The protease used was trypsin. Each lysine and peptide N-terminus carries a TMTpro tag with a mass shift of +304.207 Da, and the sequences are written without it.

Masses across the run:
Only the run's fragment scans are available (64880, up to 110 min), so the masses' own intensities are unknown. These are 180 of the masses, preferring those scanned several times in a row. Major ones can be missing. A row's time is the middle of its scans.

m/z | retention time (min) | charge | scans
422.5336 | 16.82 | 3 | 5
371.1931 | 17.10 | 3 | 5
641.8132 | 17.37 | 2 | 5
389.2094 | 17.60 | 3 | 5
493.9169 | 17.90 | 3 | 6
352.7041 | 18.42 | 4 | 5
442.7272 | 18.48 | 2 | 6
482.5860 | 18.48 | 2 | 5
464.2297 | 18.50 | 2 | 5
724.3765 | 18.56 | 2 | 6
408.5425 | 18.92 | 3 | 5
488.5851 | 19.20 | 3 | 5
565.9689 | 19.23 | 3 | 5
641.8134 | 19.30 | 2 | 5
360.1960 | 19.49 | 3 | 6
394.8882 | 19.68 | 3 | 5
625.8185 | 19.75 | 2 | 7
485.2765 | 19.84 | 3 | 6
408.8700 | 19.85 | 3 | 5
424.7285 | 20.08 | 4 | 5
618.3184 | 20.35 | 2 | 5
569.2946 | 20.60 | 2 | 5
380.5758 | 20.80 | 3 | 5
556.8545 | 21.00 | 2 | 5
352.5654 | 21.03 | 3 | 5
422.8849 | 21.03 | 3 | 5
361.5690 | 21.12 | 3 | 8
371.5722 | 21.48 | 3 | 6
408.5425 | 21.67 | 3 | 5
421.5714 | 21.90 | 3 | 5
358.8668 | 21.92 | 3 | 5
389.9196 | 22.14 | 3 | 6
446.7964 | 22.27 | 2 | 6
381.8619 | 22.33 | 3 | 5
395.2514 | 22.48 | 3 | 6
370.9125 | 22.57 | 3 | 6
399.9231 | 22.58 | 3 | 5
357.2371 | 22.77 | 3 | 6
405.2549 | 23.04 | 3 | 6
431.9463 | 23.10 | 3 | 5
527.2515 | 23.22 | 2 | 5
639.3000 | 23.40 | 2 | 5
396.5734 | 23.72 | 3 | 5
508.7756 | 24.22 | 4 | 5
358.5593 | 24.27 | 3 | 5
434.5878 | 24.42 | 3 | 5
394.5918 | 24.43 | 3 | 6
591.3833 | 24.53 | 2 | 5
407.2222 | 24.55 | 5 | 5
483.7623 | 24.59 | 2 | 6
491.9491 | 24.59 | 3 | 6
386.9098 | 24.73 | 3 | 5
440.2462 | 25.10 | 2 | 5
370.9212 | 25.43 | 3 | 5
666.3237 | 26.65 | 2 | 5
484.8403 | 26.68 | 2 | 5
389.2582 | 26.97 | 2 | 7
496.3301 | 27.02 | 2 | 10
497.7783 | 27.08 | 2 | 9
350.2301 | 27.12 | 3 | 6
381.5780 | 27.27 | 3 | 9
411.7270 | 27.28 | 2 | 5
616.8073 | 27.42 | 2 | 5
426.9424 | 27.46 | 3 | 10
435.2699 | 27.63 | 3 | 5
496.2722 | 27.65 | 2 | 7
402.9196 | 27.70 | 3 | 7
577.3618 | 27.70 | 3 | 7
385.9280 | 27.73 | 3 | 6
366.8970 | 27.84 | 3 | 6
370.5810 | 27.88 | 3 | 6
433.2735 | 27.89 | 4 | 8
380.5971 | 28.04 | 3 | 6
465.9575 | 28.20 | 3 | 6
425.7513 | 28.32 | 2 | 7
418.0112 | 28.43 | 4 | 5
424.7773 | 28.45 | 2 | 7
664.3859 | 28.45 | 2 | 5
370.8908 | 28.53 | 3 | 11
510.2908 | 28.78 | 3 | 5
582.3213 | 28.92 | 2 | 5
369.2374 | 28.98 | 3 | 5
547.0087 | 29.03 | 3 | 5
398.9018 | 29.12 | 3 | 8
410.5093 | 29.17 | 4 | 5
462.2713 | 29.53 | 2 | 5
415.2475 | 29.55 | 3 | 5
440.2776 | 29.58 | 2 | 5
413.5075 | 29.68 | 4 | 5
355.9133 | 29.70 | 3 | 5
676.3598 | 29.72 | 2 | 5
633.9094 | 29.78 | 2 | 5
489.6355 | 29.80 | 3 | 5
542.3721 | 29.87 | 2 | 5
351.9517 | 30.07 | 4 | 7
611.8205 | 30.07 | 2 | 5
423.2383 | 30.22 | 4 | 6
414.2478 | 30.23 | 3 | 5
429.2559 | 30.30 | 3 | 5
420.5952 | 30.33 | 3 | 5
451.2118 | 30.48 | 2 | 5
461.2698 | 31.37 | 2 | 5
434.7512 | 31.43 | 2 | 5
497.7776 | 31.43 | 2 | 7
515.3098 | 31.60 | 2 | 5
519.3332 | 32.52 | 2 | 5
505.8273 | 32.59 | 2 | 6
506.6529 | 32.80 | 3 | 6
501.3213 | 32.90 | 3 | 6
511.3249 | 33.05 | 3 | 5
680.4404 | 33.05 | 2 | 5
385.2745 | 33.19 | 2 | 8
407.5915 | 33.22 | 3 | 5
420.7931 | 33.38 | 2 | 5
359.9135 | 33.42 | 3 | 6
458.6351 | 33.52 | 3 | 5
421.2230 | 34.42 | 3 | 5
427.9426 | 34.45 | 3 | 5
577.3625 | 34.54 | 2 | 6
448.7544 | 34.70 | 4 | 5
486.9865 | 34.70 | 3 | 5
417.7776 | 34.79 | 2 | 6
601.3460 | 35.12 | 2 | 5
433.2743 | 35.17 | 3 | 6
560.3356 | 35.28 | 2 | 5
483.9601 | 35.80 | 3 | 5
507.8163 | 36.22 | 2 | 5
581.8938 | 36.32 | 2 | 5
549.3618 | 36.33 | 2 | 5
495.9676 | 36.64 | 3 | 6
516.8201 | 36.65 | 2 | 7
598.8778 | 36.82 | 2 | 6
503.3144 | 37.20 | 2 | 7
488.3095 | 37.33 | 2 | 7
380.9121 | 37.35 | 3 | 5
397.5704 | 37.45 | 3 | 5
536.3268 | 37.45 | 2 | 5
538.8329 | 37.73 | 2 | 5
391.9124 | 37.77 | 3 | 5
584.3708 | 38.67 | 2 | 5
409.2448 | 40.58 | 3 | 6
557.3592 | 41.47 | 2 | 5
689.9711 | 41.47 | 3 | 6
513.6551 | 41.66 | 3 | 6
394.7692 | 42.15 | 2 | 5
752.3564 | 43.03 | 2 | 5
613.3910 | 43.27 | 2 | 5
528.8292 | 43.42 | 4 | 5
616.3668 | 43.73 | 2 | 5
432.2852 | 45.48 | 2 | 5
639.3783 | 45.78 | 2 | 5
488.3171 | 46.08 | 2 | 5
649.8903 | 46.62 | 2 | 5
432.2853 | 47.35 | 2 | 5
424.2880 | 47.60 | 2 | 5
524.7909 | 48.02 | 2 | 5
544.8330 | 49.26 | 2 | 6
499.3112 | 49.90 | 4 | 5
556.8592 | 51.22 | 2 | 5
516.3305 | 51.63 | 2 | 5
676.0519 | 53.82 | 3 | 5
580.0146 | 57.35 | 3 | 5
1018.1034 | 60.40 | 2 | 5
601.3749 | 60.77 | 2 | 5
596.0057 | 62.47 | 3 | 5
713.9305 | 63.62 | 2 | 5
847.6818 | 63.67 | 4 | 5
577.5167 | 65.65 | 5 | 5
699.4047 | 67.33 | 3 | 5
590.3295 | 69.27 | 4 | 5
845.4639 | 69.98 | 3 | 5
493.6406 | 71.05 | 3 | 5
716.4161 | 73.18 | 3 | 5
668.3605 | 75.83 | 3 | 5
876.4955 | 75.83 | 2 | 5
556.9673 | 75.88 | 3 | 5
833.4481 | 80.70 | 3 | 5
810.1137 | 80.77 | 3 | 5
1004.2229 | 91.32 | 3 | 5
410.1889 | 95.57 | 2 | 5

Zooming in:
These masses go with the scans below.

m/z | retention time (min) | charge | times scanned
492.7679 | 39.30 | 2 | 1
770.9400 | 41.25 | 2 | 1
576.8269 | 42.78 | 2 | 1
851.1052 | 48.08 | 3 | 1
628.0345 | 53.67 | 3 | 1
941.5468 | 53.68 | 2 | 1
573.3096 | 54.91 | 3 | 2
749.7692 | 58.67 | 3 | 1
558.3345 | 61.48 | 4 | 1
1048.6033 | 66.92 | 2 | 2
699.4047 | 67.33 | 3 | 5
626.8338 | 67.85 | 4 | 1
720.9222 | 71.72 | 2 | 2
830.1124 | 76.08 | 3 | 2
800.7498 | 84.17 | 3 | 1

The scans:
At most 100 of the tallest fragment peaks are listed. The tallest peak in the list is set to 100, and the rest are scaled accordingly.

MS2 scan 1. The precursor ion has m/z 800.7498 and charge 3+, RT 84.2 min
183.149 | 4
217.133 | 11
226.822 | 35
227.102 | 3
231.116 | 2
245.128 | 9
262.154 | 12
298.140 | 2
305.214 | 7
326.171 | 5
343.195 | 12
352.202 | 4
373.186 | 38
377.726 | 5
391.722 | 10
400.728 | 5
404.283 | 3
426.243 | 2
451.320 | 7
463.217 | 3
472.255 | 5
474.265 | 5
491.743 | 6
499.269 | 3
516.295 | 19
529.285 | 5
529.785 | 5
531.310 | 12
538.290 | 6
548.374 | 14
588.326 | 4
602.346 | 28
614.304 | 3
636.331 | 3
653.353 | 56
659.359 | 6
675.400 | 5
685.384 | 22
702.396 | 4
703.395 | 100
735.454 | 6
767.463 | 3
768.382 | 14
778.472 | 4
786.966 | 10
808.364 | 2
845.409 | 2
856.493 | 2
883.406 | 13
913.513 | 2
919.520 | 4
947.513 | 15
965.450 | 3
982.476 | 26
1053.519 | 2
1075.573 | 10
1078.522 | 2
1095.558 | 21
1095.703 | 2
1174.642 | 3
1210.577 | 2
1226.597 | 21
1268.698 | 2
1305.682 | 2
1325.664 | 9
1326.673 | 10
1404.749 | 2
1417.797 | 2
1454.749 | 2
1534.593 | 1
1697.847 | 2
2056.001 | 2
Fragment assignments: 217.133: int PF-CO | 231.116: int VM | 245.128: int PF | 305.214: whole tag | 373.186: int PFQ | 472.255: int PFQV | 491.743: y8++ | 499.269: y4-NH3 | 516.295: y4 | 531.310: b2 | 602.346: b3 | 636.331: y5-NH3 | 653.353: y5 | 675.400: a4 | 685.384: b4-H2O | 703.395: b4 | 768.382: y6 | 883.406: y7 | 919.520: a6 | 947.513: b6 | 965.450: y8-NH3 | 982.476: y8 | 1075.573: b7 | 1095.558: y9 | 1174.642: b8 | 1226.597: y10 | 1305.682: b9 | 1325.664: y11 | 1326.673: y11 isotope | 1697.847: y14
Sequences that fit:
1) PEATPFQVMIVDDHPLMR: confident, 99%

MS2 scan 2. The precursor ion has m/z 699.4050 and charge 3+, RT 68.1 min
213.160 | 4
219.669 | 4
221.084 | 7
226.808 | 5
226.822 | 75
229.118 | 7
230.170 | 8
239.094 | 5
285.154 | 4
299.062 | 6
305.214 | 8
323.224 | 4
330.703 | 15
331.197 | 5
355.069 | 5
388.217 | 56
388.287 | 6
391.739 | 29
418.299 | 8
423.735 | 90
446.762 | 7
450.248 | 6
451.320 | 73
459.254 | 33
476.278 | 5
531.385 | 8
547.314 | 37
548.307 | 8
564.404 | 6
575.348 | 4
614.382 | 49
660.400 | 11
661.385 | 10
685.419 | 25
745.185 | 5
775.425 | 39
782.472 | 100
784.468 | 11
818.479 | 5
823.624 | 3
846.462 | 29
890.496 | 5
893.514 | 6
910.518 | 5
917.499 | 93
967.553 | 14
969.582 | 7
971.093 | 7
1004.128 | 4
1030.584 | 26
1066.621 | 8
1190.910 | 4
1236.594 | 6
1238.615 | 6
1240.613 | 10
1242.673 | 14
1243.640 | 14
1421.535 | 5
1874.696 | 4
Fragment assignments: 213.160: int IV | 229.118: int LN[+0.9840] | 285.154: int VGQ | 305.214: whole tag | 391.739: y4++ | 451.320: y1 | 459.254: b2-NH3 | 476.278: b2 | 547.314: b3 | 614.382: y2 | 660.400: b4 | 685.419: y3 | 775.425: b5 | 782.472: y4 | 846.462: b6 | 917.499: b7 | 967.553: y6 | 1030.584: b8 | 1066.621: y7
Sequences that fit:
1) NGALN[+0.9840]AAIVGQPAYK: confident, 98%

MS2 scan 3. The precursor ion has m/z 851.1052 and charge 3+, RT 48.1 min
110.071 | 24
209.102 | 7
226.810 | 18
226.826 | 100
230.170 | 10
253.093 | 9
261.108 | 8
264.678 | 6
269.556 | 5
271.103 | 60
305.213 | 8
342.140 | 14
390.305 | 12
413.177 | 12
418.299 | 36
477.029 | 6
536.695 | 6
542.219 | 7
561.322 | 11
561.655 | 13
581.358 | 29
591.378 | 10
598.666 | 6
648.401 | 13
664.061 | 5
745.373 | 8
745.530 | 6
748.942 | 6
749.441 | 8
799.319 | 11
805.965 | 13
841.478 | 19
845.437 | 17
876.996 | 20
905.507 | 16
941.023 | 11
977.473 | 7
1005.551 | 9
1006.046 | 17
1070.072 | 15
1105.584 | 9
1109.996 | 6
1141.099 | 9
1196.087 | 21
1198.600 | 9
Fragment assignments: 110.071: immonium H | 209.102: int AH | 253.093: y2-H2O | 271.103: y2 | 305.213: whole tag | 342.140: y3 | 390.305: a1 | 413.177: y4 | 418.299: b1 | 542.219: y5 | 581.358: b2 | 591.378: b5++ | 648.401: b7++ | 748.942: b9++ | 749.441: b9++ isotope | 799.319: y8 | 805.965: b10++ | 841.478: b11++ | 845.437: precursor-NH3+++ | 876.996: b12++ | 905.507: b13++ | 941.023: b14++ | 1005.551: b15++ | 1006.046: b15++ isotope | 1070.072: b16++ | 1105.584: b17++ | 1141.099: b18++
Sequences that fit:
1) IYPAKGGSNNAAGAEEAAHD: confident, 99%

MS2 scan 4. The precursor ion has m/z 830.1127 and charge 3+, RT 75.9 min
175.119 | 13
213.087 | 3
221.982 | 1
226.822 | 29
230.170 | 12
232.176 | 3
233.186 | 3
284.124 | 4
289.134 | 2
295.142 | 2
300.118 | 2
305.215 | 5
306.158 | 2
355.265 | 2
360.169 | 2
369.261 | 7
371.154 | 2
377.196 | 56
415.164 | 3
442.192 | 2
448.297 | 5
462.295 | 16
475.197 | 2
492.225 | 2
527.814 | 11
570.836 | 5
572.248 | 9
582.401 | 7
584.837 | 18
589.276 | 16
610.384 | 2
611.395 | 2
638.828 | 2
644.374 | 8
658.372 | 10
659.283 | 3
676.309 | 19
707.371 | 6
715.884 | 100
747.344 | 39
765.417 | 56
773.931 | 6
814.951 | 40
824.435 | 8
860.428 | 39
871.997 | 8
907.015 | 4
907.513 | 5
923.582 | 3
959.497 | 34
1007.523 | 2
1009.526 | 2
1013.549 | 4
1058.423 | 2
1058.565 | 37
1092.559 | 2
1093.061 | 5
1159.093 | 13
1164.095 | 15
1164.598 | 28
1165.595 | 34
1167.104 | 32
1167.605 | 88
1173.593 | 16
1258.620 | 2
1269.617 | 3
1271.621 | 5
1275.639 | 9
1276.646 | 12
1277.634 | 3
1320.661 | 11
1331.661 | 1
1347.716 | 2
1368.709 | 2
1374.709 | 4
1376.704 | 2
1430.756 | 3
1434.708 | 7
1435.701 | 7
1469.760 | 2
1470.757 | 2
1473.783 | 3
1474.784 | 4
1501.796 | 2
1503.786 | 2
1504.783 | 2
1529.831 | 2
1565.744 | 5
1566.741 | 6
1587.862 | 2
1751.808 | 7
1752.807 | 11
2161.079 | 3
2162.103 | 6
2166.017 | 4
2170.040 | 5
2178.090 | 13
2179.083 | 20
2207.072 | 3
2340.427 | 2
Fragment assignments: 175.119: y1 | 213.087: int PD | 284.124: int PDA | 289.134: y2-NH3 | 295.142: y5++ | 300.118: int SPD | 305.215: whole tag | 306.158: y2 | 360.169: y3-NH3 | 369.261: b1++ | 371.154: int ASPD | 377.196: y3 | 415.164: int PDAM | 462.295: b3++ | 475.197: y4-NH3 | 492.225: y4 | 527.814: b4++ | 572.248: y5-NH3 | 584.837: b5++ | 589.276: y5 | 658.372: b6++ | 659.283: y6-NH3 | 676.309: y6 | 707.371: b7-NH3++ | 715.884: b7++ | 747.344: y7 | 765.417: b8++ | 814.951: b9++ | 824.435: precursor-NH3+++ | 860.428: y8 | 907.015: b11++ | 907.513: b11++ isotope | 923.582: b3 | 959.497: y9 | 1058.565: y10 | 1173.593: y11 | 1320.661: y12 | 1430.756: b7 | 1434.708: y13 | 1435.701: y13 isotope | 1529.831: b8 | 1565.744: y14 | 1566.741: y14 isotope | 1751.808: y16 | 1752.807: y16 isotope
Sequences that fit:
1) KGEMNFDVVIASPDAMR: confident, 99%

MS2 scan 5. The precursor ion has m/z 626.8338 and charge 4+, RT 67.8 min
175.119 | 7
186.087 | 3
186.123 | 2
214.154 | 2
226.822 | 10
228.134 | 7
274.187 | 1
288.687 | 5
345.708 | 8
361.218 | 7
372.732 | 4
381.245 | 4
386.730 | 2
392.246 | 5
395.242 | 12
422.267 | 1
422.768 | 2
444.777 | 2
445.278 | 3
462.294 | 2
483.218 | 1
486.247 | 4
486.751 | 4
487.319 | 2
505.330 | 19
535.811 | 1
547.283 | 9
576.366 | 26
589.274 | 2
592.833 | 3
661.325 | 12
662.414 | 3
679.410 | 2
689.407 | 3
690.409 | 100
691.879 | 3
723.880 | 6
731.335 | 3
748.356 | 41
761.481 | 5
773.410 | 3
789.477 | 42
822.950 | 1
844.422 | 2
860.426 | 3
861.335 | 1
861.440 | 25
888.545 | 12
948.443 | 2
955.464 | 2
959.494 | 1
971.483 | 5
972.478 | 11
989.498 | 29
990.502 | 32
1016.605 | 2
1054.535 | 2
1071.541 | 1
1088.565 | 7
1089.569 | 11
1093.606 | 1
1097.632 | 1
Compared with scan 4, the neutral mass is about 15.99 Da heavier. Shared peaks include scan 4's b3++, y1, y5, y8 and y9. Shifted by that mass, divided by the ion's charge: scan 4's b4++ to 535.811, b5++ to 592.833, b7++ to 723.880, b8++ to 773.410, b9++ to 822.950.
Fragment assignments: 175.119: y1 | 462.294: b3++ | 535.811: b4++ | 589.274: y5 | 592.833: b5++ | 723.880: b7++ | 773.410: b8++ | 822.950: b9++ | 860.426: y8 | 959.494: y9
Sequences that fit:
1) KGEM[+15.9949]NFDVVIASPDAMR: probable, 90%
Looks chimeric with: SLANVVQLSNGESVR (3+, m/z 626.35): 274.187: y2 | 361.218: y3 | 505.330: b2 | 547.283: y5 | 576.366: b3 | 661.325: y6 | 690.409: b4 | 748.356: y7 | 789.477: b5 | 861.440: y8 | 888.545: b6 | 989.498: y9 | 1016.605: b7 | 1088.565: y10

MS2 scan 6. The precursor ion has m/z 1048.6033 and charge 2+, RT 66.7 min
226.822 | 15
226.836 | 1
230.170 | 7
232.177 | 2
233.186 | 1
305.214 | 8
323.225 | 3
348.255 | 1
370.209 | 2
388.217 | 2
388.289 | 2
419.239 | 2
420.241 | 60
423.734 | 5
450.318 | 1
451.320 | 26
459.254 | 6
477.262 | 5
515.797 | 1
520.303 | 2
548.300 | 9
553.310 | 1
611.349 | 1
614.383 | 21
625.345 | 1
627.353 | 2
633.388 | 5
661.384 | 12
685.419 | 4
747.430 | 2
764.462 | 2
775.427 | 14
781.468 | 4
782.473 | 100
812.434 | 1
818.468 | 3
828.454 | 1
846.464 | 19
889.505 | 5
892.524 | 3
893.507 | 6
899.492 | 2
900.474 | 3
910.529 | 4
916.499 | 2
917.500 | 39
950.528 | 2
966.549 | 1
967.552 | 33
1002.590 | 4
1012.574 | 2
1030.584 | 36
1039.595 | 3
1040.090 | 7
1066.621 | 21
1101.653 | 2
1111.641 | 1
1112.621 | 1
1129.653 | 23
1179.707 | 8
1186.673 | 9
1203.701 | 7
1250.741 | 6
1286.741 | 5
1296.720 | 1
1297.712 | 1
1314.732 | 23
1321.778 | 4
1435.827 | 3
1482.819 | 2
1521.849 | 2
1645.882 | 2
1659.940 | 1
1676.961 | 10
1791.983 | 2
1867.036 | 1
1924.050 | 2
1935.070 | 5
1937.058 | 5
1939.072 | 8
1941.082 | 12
The same neutral mass as scan 2, in a different charge state. A modification may sit on another residue here, which would move the fragments between the two sites. Recurring here: that scan's b7, b8, y1, y2, y3, y4, y6 and y7.
Fragment assignments: 305.214: whole tag | 370.209: int ALNA | 420.241: b1 | 451.320: y1 | 459.254: b2-H2O | 477.262: b2 | 520.303: a3 | 548.300: b3 | 614.383: y2 | 633.388: a4 | 661.384: b4 | 685.419: y3 | 747.430: a5 | 764.462: y4-H2O | 775.427: b5 | 782.473: y4 | 818.468: a6 | 828.454: b6-H2O | 846.464: b6 | 889.505: a7 | 893.507: y5-NH3 | 899.492: b7-H2O | 900.474: b7-NH3 | 910.529: y5 | 917.500: b7 | 950.528: y6-NH3 | 967.552: y6 | 1002.590: a8 | 1012.574: b8-H2O | 1030.584: b8 | 1039.595: precursor-H2O++ | 1040.090: precursor-NH3++ | 1066.621: y7 | 1101.653: a9 | 1111.641: b9-H2O | 1112.621: b9-NH3 | 1129.653: b9 | 1179.707: y8 | 1186.673: b10 | 1250.741: y9 | 1286.741: a11 | 1296.720: b11-H2O | 1297.712: b11-NH3 | 1314.732: b11 | 1321.778: y10 | 1435.827: y11 | 1482.819: b13 | 1645.882: b14 | 1659.940: y14-NH3 | 1676.961: y14
Sequences that fit:
1) N[+0.9840]GALNAAIVGQPAYK: confident, 99%

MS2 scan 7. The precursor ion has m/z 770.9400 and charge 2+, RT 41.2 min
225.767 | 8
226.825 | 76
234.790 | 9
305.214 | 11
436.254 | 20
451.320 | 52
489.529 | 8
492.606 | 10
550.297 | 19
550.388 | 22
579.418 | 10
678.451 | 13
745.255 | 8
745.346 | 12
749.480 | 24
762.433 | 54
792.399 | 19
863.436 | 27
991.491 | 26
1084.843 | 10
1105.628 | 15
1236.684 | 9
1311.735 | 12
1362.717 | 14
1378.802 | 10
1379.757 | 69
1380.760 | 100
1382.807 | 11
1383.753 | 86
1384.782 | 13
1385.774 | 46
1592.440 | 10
Fragment assignments: 305.214: whole tag | 436.254: b1 | 451.320: y1 | 550.297: b2 | 550.388: y2 | 678.451: y3 | 749.480: y4 | 762.433: precursor-NH3++ | 792.399: b4 | 863.436: b5 | 991.491: b6 | 1105.628: y7
Sequences that fit:
1) MNNQAQVK: confident, 99%

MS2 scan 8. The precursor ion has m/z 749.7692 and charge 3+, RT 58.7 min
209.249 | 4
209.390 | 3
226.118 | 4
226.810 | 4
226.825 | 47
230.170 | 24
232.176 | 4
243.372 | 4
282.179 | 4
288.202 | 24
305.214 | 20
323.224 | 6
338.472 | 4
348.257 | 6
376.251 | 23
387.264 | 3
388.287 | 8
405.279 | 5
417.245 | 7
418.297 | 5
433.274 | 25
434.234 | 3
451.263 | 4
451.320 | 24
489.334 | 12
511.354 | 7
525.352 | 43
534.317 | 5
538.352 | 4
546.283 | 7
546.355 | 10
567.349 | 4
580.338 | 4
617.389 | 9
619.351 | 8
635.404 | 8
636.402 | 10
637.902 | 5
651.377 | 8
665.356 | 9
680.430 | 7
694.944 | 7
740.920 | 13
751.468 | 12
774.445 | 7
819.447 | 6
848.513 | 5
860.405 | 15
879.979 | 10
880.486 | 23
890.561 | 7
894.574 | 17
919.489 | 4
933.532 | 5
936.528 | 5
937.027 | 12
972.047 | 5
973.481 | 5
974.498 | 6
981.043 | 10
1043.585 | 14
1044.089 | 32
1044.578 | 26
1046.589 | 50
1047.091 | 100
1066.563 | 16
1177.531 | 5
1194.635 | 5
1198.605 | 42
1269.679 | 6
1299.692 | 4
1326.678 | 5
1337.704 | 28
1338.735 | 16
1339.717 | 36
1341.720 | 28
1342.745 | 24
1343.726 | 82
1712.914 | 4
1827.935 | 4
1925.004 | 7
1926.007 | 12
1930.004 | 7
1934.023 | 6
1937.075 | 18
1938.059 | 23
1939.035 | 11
Fragment assignments: 288.202: y2 | 305.214: whole tag | 348.257: a1 | 376.251: b1 | 417.245: y3 | 489.334: b2 | 525.352: b5++ | 546.283: y4 | 546.355: b3 | 617.389: b4 | 637.902: b7++ | 751.468: b9++ | 860.405: y7 | 879.979: y13++ | 936.528: y14++ | 972.047: b13-NH3++ | 973.481: y8 | 1198.605: y10
Sequences that fit:
1) ALGAKPQINAEEEIR: confident, 99%
Looks chimeric with: QFAQTPALYR (2+, m/z 749.92): 451.263: y3 | 580.338: b2 | 619.351: y5 | 651.377: b3 | 880.486: b5 | 1066.563: y9

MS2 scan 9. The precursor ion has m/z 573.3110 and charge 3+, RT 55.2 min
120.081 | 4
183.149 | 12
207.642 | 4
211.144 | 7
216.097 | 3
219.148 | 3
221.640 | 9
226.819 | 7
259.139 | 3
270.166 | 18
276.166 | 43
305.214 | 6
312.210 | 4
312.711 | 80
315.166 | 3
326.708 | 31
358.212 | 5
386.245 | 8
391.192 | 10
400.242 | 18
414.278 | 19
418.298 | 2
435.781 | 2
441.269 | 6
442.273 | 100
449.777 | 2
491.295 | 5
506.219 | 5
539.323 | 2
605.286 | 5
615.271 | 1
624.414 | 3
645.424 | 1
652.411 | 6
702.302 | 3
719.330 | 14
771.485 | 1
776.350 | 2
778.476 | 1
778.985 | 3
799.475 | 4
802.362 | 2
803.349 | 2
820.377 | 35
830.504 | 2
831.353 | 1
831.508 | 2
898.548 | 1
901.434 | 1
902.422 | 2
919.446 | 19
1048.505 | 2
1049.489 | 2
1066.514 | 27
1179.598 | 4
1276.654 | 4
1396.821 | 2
Fragment assignments: 120.081: immonium F | 183.149: int PL-CO | 211.144: int PL | 216.097: int TN | 221.640: b1++ | 259.139: y2-NH3 | 270.166: b2++ | 276.166: y2 | 305.214: whole tag | 315.166: int VTN | 326.708: b3++ | 358.212: int PLF | 391.192: y3 | 400.242: b4++ | 414.278: a1 | 442.273: b1 | 449.777: b5++ | 491.295: b6-H2O++ | 506.219: y4 | 539.323: b2 | 605.286: y5 | 624.414: a3 | 652.411: b3 | 702.302: y6-NH3 | 719.330: y6 | 771.485: a4 | 799.475: b4 | 802.362: y7-H2O | 803.349: y7-NH3 | 820.377: y7 | 898.548: b5 | 901.434: y8-H2O | 902.422: y8-NH3 | 919.446: y8 | 1048.505: y9-H2O | 1049.489: y9-NH3 | 1066.514: y9 | 1179.598: y10 | 1276.654: y11
Sequences that fit:
1) HPLFVTNVDDTR: confident, 99%

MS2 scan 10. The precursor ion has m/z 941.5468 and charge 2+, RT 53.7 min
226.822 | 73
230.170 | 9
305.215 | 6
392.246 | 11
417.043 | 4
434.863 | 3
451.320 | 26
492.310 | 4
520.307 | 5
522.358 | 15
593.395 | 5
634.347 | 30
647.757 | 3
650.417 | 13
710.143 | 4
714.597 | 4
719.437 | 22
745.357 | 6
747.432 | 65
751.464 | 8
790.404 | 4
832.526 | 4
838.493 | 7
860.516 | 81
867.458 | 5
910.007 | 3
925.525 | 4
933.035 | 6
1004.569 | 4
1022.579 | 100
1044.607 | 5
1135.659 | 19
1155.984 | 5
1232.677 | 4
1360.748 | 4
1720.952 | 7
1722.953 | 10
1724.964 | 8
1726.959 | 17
Fragment assignments: 305.215: whole tag | 392.246: b1 | 451.320: y1 | 492.310: a2 | 520.307: b2 | 522.358: y2 | 593.395: y3 | 634.347: b3 | 650.417: y4 | 719.437: a4 | 747.432: b4 | 751.464: y5 | 832.526: a5 | 838.493: y6 | 860.516: b5 | 925.525: y7 | 933.035: precursor-NH3++ | 1004.569: y8-H2O | 1022.579: y8 | 1044.607: b7 | 1135.659: y9 | 1232.677: b9 | 1360.748: b11
Sequences that fit:
1) SQNIIPSSTGAAK: confident, 99%

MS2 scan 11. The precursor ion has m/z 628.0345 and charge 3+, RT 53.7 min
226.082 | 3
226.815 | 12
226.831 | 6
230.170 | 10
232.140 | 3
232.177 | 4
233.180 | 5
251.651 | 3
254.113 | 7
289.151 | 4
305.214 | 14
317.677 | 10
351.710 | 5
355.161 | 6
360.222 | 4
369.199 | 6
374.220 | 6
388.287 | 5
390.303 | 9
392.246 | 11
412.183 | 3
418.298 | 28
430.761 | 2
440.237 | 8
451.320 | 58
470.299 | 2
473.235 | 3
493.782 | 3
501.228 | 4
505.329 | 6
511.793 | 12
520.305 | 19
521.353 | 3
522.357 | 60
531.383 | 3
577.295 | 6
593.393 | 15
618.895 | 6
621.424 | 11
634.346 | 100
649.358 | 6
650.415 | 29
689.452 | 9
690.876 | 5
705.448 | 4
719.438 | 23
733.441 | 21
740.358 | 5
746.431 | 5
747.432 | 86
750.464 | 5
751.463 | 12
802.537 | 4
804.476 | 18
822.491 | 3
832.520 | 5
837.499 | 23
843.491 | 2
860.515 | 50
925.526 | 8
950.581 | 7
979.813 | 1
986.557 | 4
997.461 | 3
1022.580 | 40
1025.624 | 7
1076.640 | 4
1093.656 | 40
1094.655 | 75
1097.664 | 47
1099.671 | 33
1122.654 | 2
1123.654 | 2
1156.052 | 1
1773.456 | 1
The same neutral mass as scan 10, at another charge and at about the same time. Recurring here: that scan's b5, y1, y2, y3, y4, y5, y7 and y8.
Fragment assignments: 305.214: whole tag | 392.246: b1 | 451.320: y1 | 501.228: int PSSTGA | 505.329: y2-NH3 | 511.793: y8++ | 520.305: b2 | 522.357: y2 | 593.393: y3 | 634.346: b3 | 650.415: y4 | 719.438: a4 | 747.432: b4 | 751.463: y5 | 832.520: a5 | 843.491: b5-NH3 | 860.515: b5 | 925.526: y7 | 1022.580: y8
Sequences that fit:
1) SQNIIPSSTGAAK: confident, 99%

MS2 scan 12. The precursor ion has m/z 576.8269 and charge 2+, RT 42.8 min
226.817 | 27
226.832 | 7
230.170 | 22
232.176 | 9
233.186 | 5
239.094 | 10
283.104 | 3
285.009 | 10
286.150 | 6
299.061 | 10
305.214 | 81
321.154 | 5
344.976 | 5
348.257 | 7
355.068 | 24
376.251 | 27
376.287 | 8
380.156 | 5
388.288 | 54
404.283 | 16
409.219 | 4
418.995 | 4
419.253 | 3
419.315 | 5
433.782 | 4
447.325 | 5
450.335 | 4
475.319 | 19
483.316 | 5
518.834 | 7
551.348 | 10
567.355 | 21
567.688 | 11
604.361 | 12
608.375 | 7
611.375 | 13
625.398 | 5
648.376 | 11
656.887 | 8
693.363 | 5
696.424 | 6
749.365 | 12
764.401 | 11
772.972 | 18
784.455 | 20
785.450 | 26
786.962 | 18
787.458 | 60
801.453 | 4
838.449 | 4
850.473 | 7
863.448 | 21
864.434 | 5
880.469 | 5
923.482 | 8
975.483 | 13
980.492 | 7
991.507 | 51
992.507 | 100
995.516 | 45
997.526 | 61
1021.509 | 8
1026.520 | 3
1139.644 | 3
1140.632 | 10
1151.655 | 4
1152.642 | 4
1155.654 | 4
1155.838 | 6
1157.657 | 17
Fragment assignments: 286.150: y2-NH3 | 305.214: whole tag | 376.287: a1 | 404.283: b1 | 551.348: b2 | 608.375: b3 | 749.365: y6 | 850.473: b5 | 1152.642: precursor
Sequences that fit:
1) VFGNQQR: possible, 45%
2) other: possible, 55%

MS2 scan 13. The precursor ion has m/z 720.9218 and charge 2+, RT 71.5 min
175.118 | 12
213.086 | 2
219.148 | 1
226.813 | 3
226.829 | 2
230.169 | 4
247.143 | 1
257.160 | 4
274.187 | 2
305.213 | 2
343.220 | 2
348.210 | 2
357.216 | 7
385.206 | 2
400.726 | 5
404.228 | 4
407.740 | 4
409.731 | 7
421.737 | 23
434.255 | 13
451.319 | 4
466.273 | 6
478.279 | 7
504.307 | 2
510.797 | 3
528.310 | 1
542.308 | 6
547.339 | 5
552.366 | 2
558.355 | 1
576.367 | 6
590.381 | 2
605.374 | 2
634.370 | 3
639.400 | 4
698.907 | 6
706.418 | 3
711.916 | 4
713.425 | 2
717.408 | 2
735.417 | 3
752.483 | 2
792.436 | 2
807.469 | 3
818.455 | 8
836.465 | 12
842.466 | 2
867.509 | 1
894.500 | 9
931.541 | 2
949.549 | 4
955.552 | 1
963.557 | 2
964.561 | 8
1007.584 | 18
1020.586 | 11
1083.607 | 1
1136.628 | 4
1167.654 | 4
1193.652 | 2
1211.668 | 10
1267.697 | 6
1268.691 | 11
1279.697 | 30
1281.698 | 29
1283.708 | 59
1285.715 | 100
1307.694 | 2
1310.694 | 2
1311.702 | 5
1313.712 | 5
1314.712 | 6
Fragment assignments: 175.118: y1 | 257.160: y2-NH3 | 274.187: y2 | 305.213: whole tag | 404.228: y3-NH3 | 434.255: b1 | 547.339: b2 | 605.374: y5 | 634.370: b3 | 706.418: y6 | 711.916: precursor-H2O++ | 717.408: b4-H2O | 735.417: b4 | 807.469: y7 | 818.455: b5-H2O | 836.465: b5 | 894.500: y8 | 931.541: b6-H2O | 949.549: b6 | 1007.584: y9 | 1020.586: b7 | 1167.654: b8
Sequences that fit:
1) EISTTIAFVR: confident, 99%

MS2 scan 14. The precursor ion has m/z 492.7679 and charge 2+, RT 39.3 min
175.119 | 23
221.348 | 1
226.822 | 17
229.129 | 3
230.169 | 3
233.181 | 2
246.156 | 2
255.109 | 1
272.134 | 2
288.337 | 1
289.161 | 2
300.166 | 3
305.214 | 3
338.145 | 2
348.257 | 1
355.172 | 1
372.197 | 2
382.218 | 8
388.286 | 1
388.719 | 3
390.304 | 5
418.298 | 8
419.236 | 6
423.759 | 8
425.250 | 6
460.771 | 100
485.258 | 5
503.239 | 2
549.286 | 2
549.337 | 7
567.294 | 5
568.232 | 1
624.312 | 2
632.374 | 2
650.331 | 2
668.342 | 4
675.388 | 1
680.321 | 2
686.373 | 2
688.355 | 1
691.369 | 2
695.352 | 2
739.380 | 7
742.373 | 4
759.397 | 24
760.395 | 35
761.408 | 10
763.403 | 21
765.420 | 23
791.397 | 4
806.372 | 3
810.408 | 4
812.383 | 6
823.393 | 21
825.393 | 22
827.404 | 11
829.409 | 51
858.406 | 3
Fragment assignments: none
Sequences that fit: no peptide assigned

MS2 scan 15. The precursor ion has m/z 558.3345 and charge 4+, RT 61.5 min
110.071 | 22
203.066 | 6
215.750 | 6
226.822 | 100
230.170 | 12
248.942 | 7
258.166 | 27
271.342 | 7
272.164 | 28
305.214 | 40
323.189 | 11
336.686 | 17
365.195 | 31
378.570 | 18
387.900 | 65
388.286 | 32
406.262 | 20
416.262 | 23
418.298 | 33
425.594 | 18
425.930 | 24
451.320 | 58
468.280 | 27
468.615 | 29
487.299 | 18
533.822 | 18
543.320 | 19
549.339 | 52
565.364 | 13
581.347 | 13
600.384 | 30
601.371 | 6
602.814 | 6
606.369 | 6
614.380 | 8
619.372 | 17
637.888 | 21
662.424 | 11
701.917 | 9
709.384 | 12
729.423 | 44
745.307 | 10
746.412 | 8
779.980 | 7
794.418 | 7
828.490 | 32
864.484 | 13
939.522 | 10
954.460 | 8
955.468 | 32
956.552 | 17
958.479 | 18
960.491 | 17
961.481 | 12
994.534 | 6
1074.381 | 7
Fragment assignments: 110.071: immonium H | 272.164: b2++ | 305.214: whole tag | 336.686: b3++ | 365.195: b4++ | 387.900: b5+++ | 406.262: b1 | 416.262: y3 | 425.594: b6+++ | 425.930: b6+++ isotope | 468.280: b7+++ | 468.615: b7+++ isotope | 487.299: y4 | 543.320: b2 | 581.347: b5++ | 600.384: y5 | 619.372: int EGK | 637.888: b6++ | 701.917: b7++ | 729.423: y6 | 779.980: y11++ | 828.490: y7 | 939.522: y8-NH3 | 956.552: y8
Sequences that fit:
1) THEGKLQVELAQLR: confident, 99%

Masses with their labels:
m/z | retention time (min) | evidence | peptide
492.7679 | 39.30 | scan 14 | unassigned
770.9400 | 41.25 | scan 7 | MNNQAQVK
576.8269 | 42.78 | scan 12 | VFGNQQR (only a guess)
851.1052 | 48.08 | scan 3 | IYPAKGGSNNAAGAEEAAHD
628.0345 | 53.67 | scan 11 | SQNIIPSSTGAAK
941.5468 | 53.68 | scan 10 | SQNIIPSSTGAAK
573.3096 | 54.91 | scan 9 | HPLFVTNVDDTR
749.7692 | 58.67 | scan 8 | ALGAKPQINAEEEIR
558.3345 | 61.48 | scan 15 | THEGKLQVELAQLR
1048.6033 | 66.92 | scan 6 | N[+0.9840]GALNAAIVGQPAYK
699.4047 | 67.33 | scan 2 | NGALN[+0.9840]AAIVGQPAYK
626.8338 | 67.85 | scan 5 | KGEM[+15.9949]NFDVVIASPDAMR
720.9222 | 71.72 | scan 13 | EISTTIAFVR
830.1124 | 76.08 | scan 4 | KGEMNFDVVIASPDAMR
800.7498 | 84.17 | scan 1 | PEATPFQVMIVDDHPLMR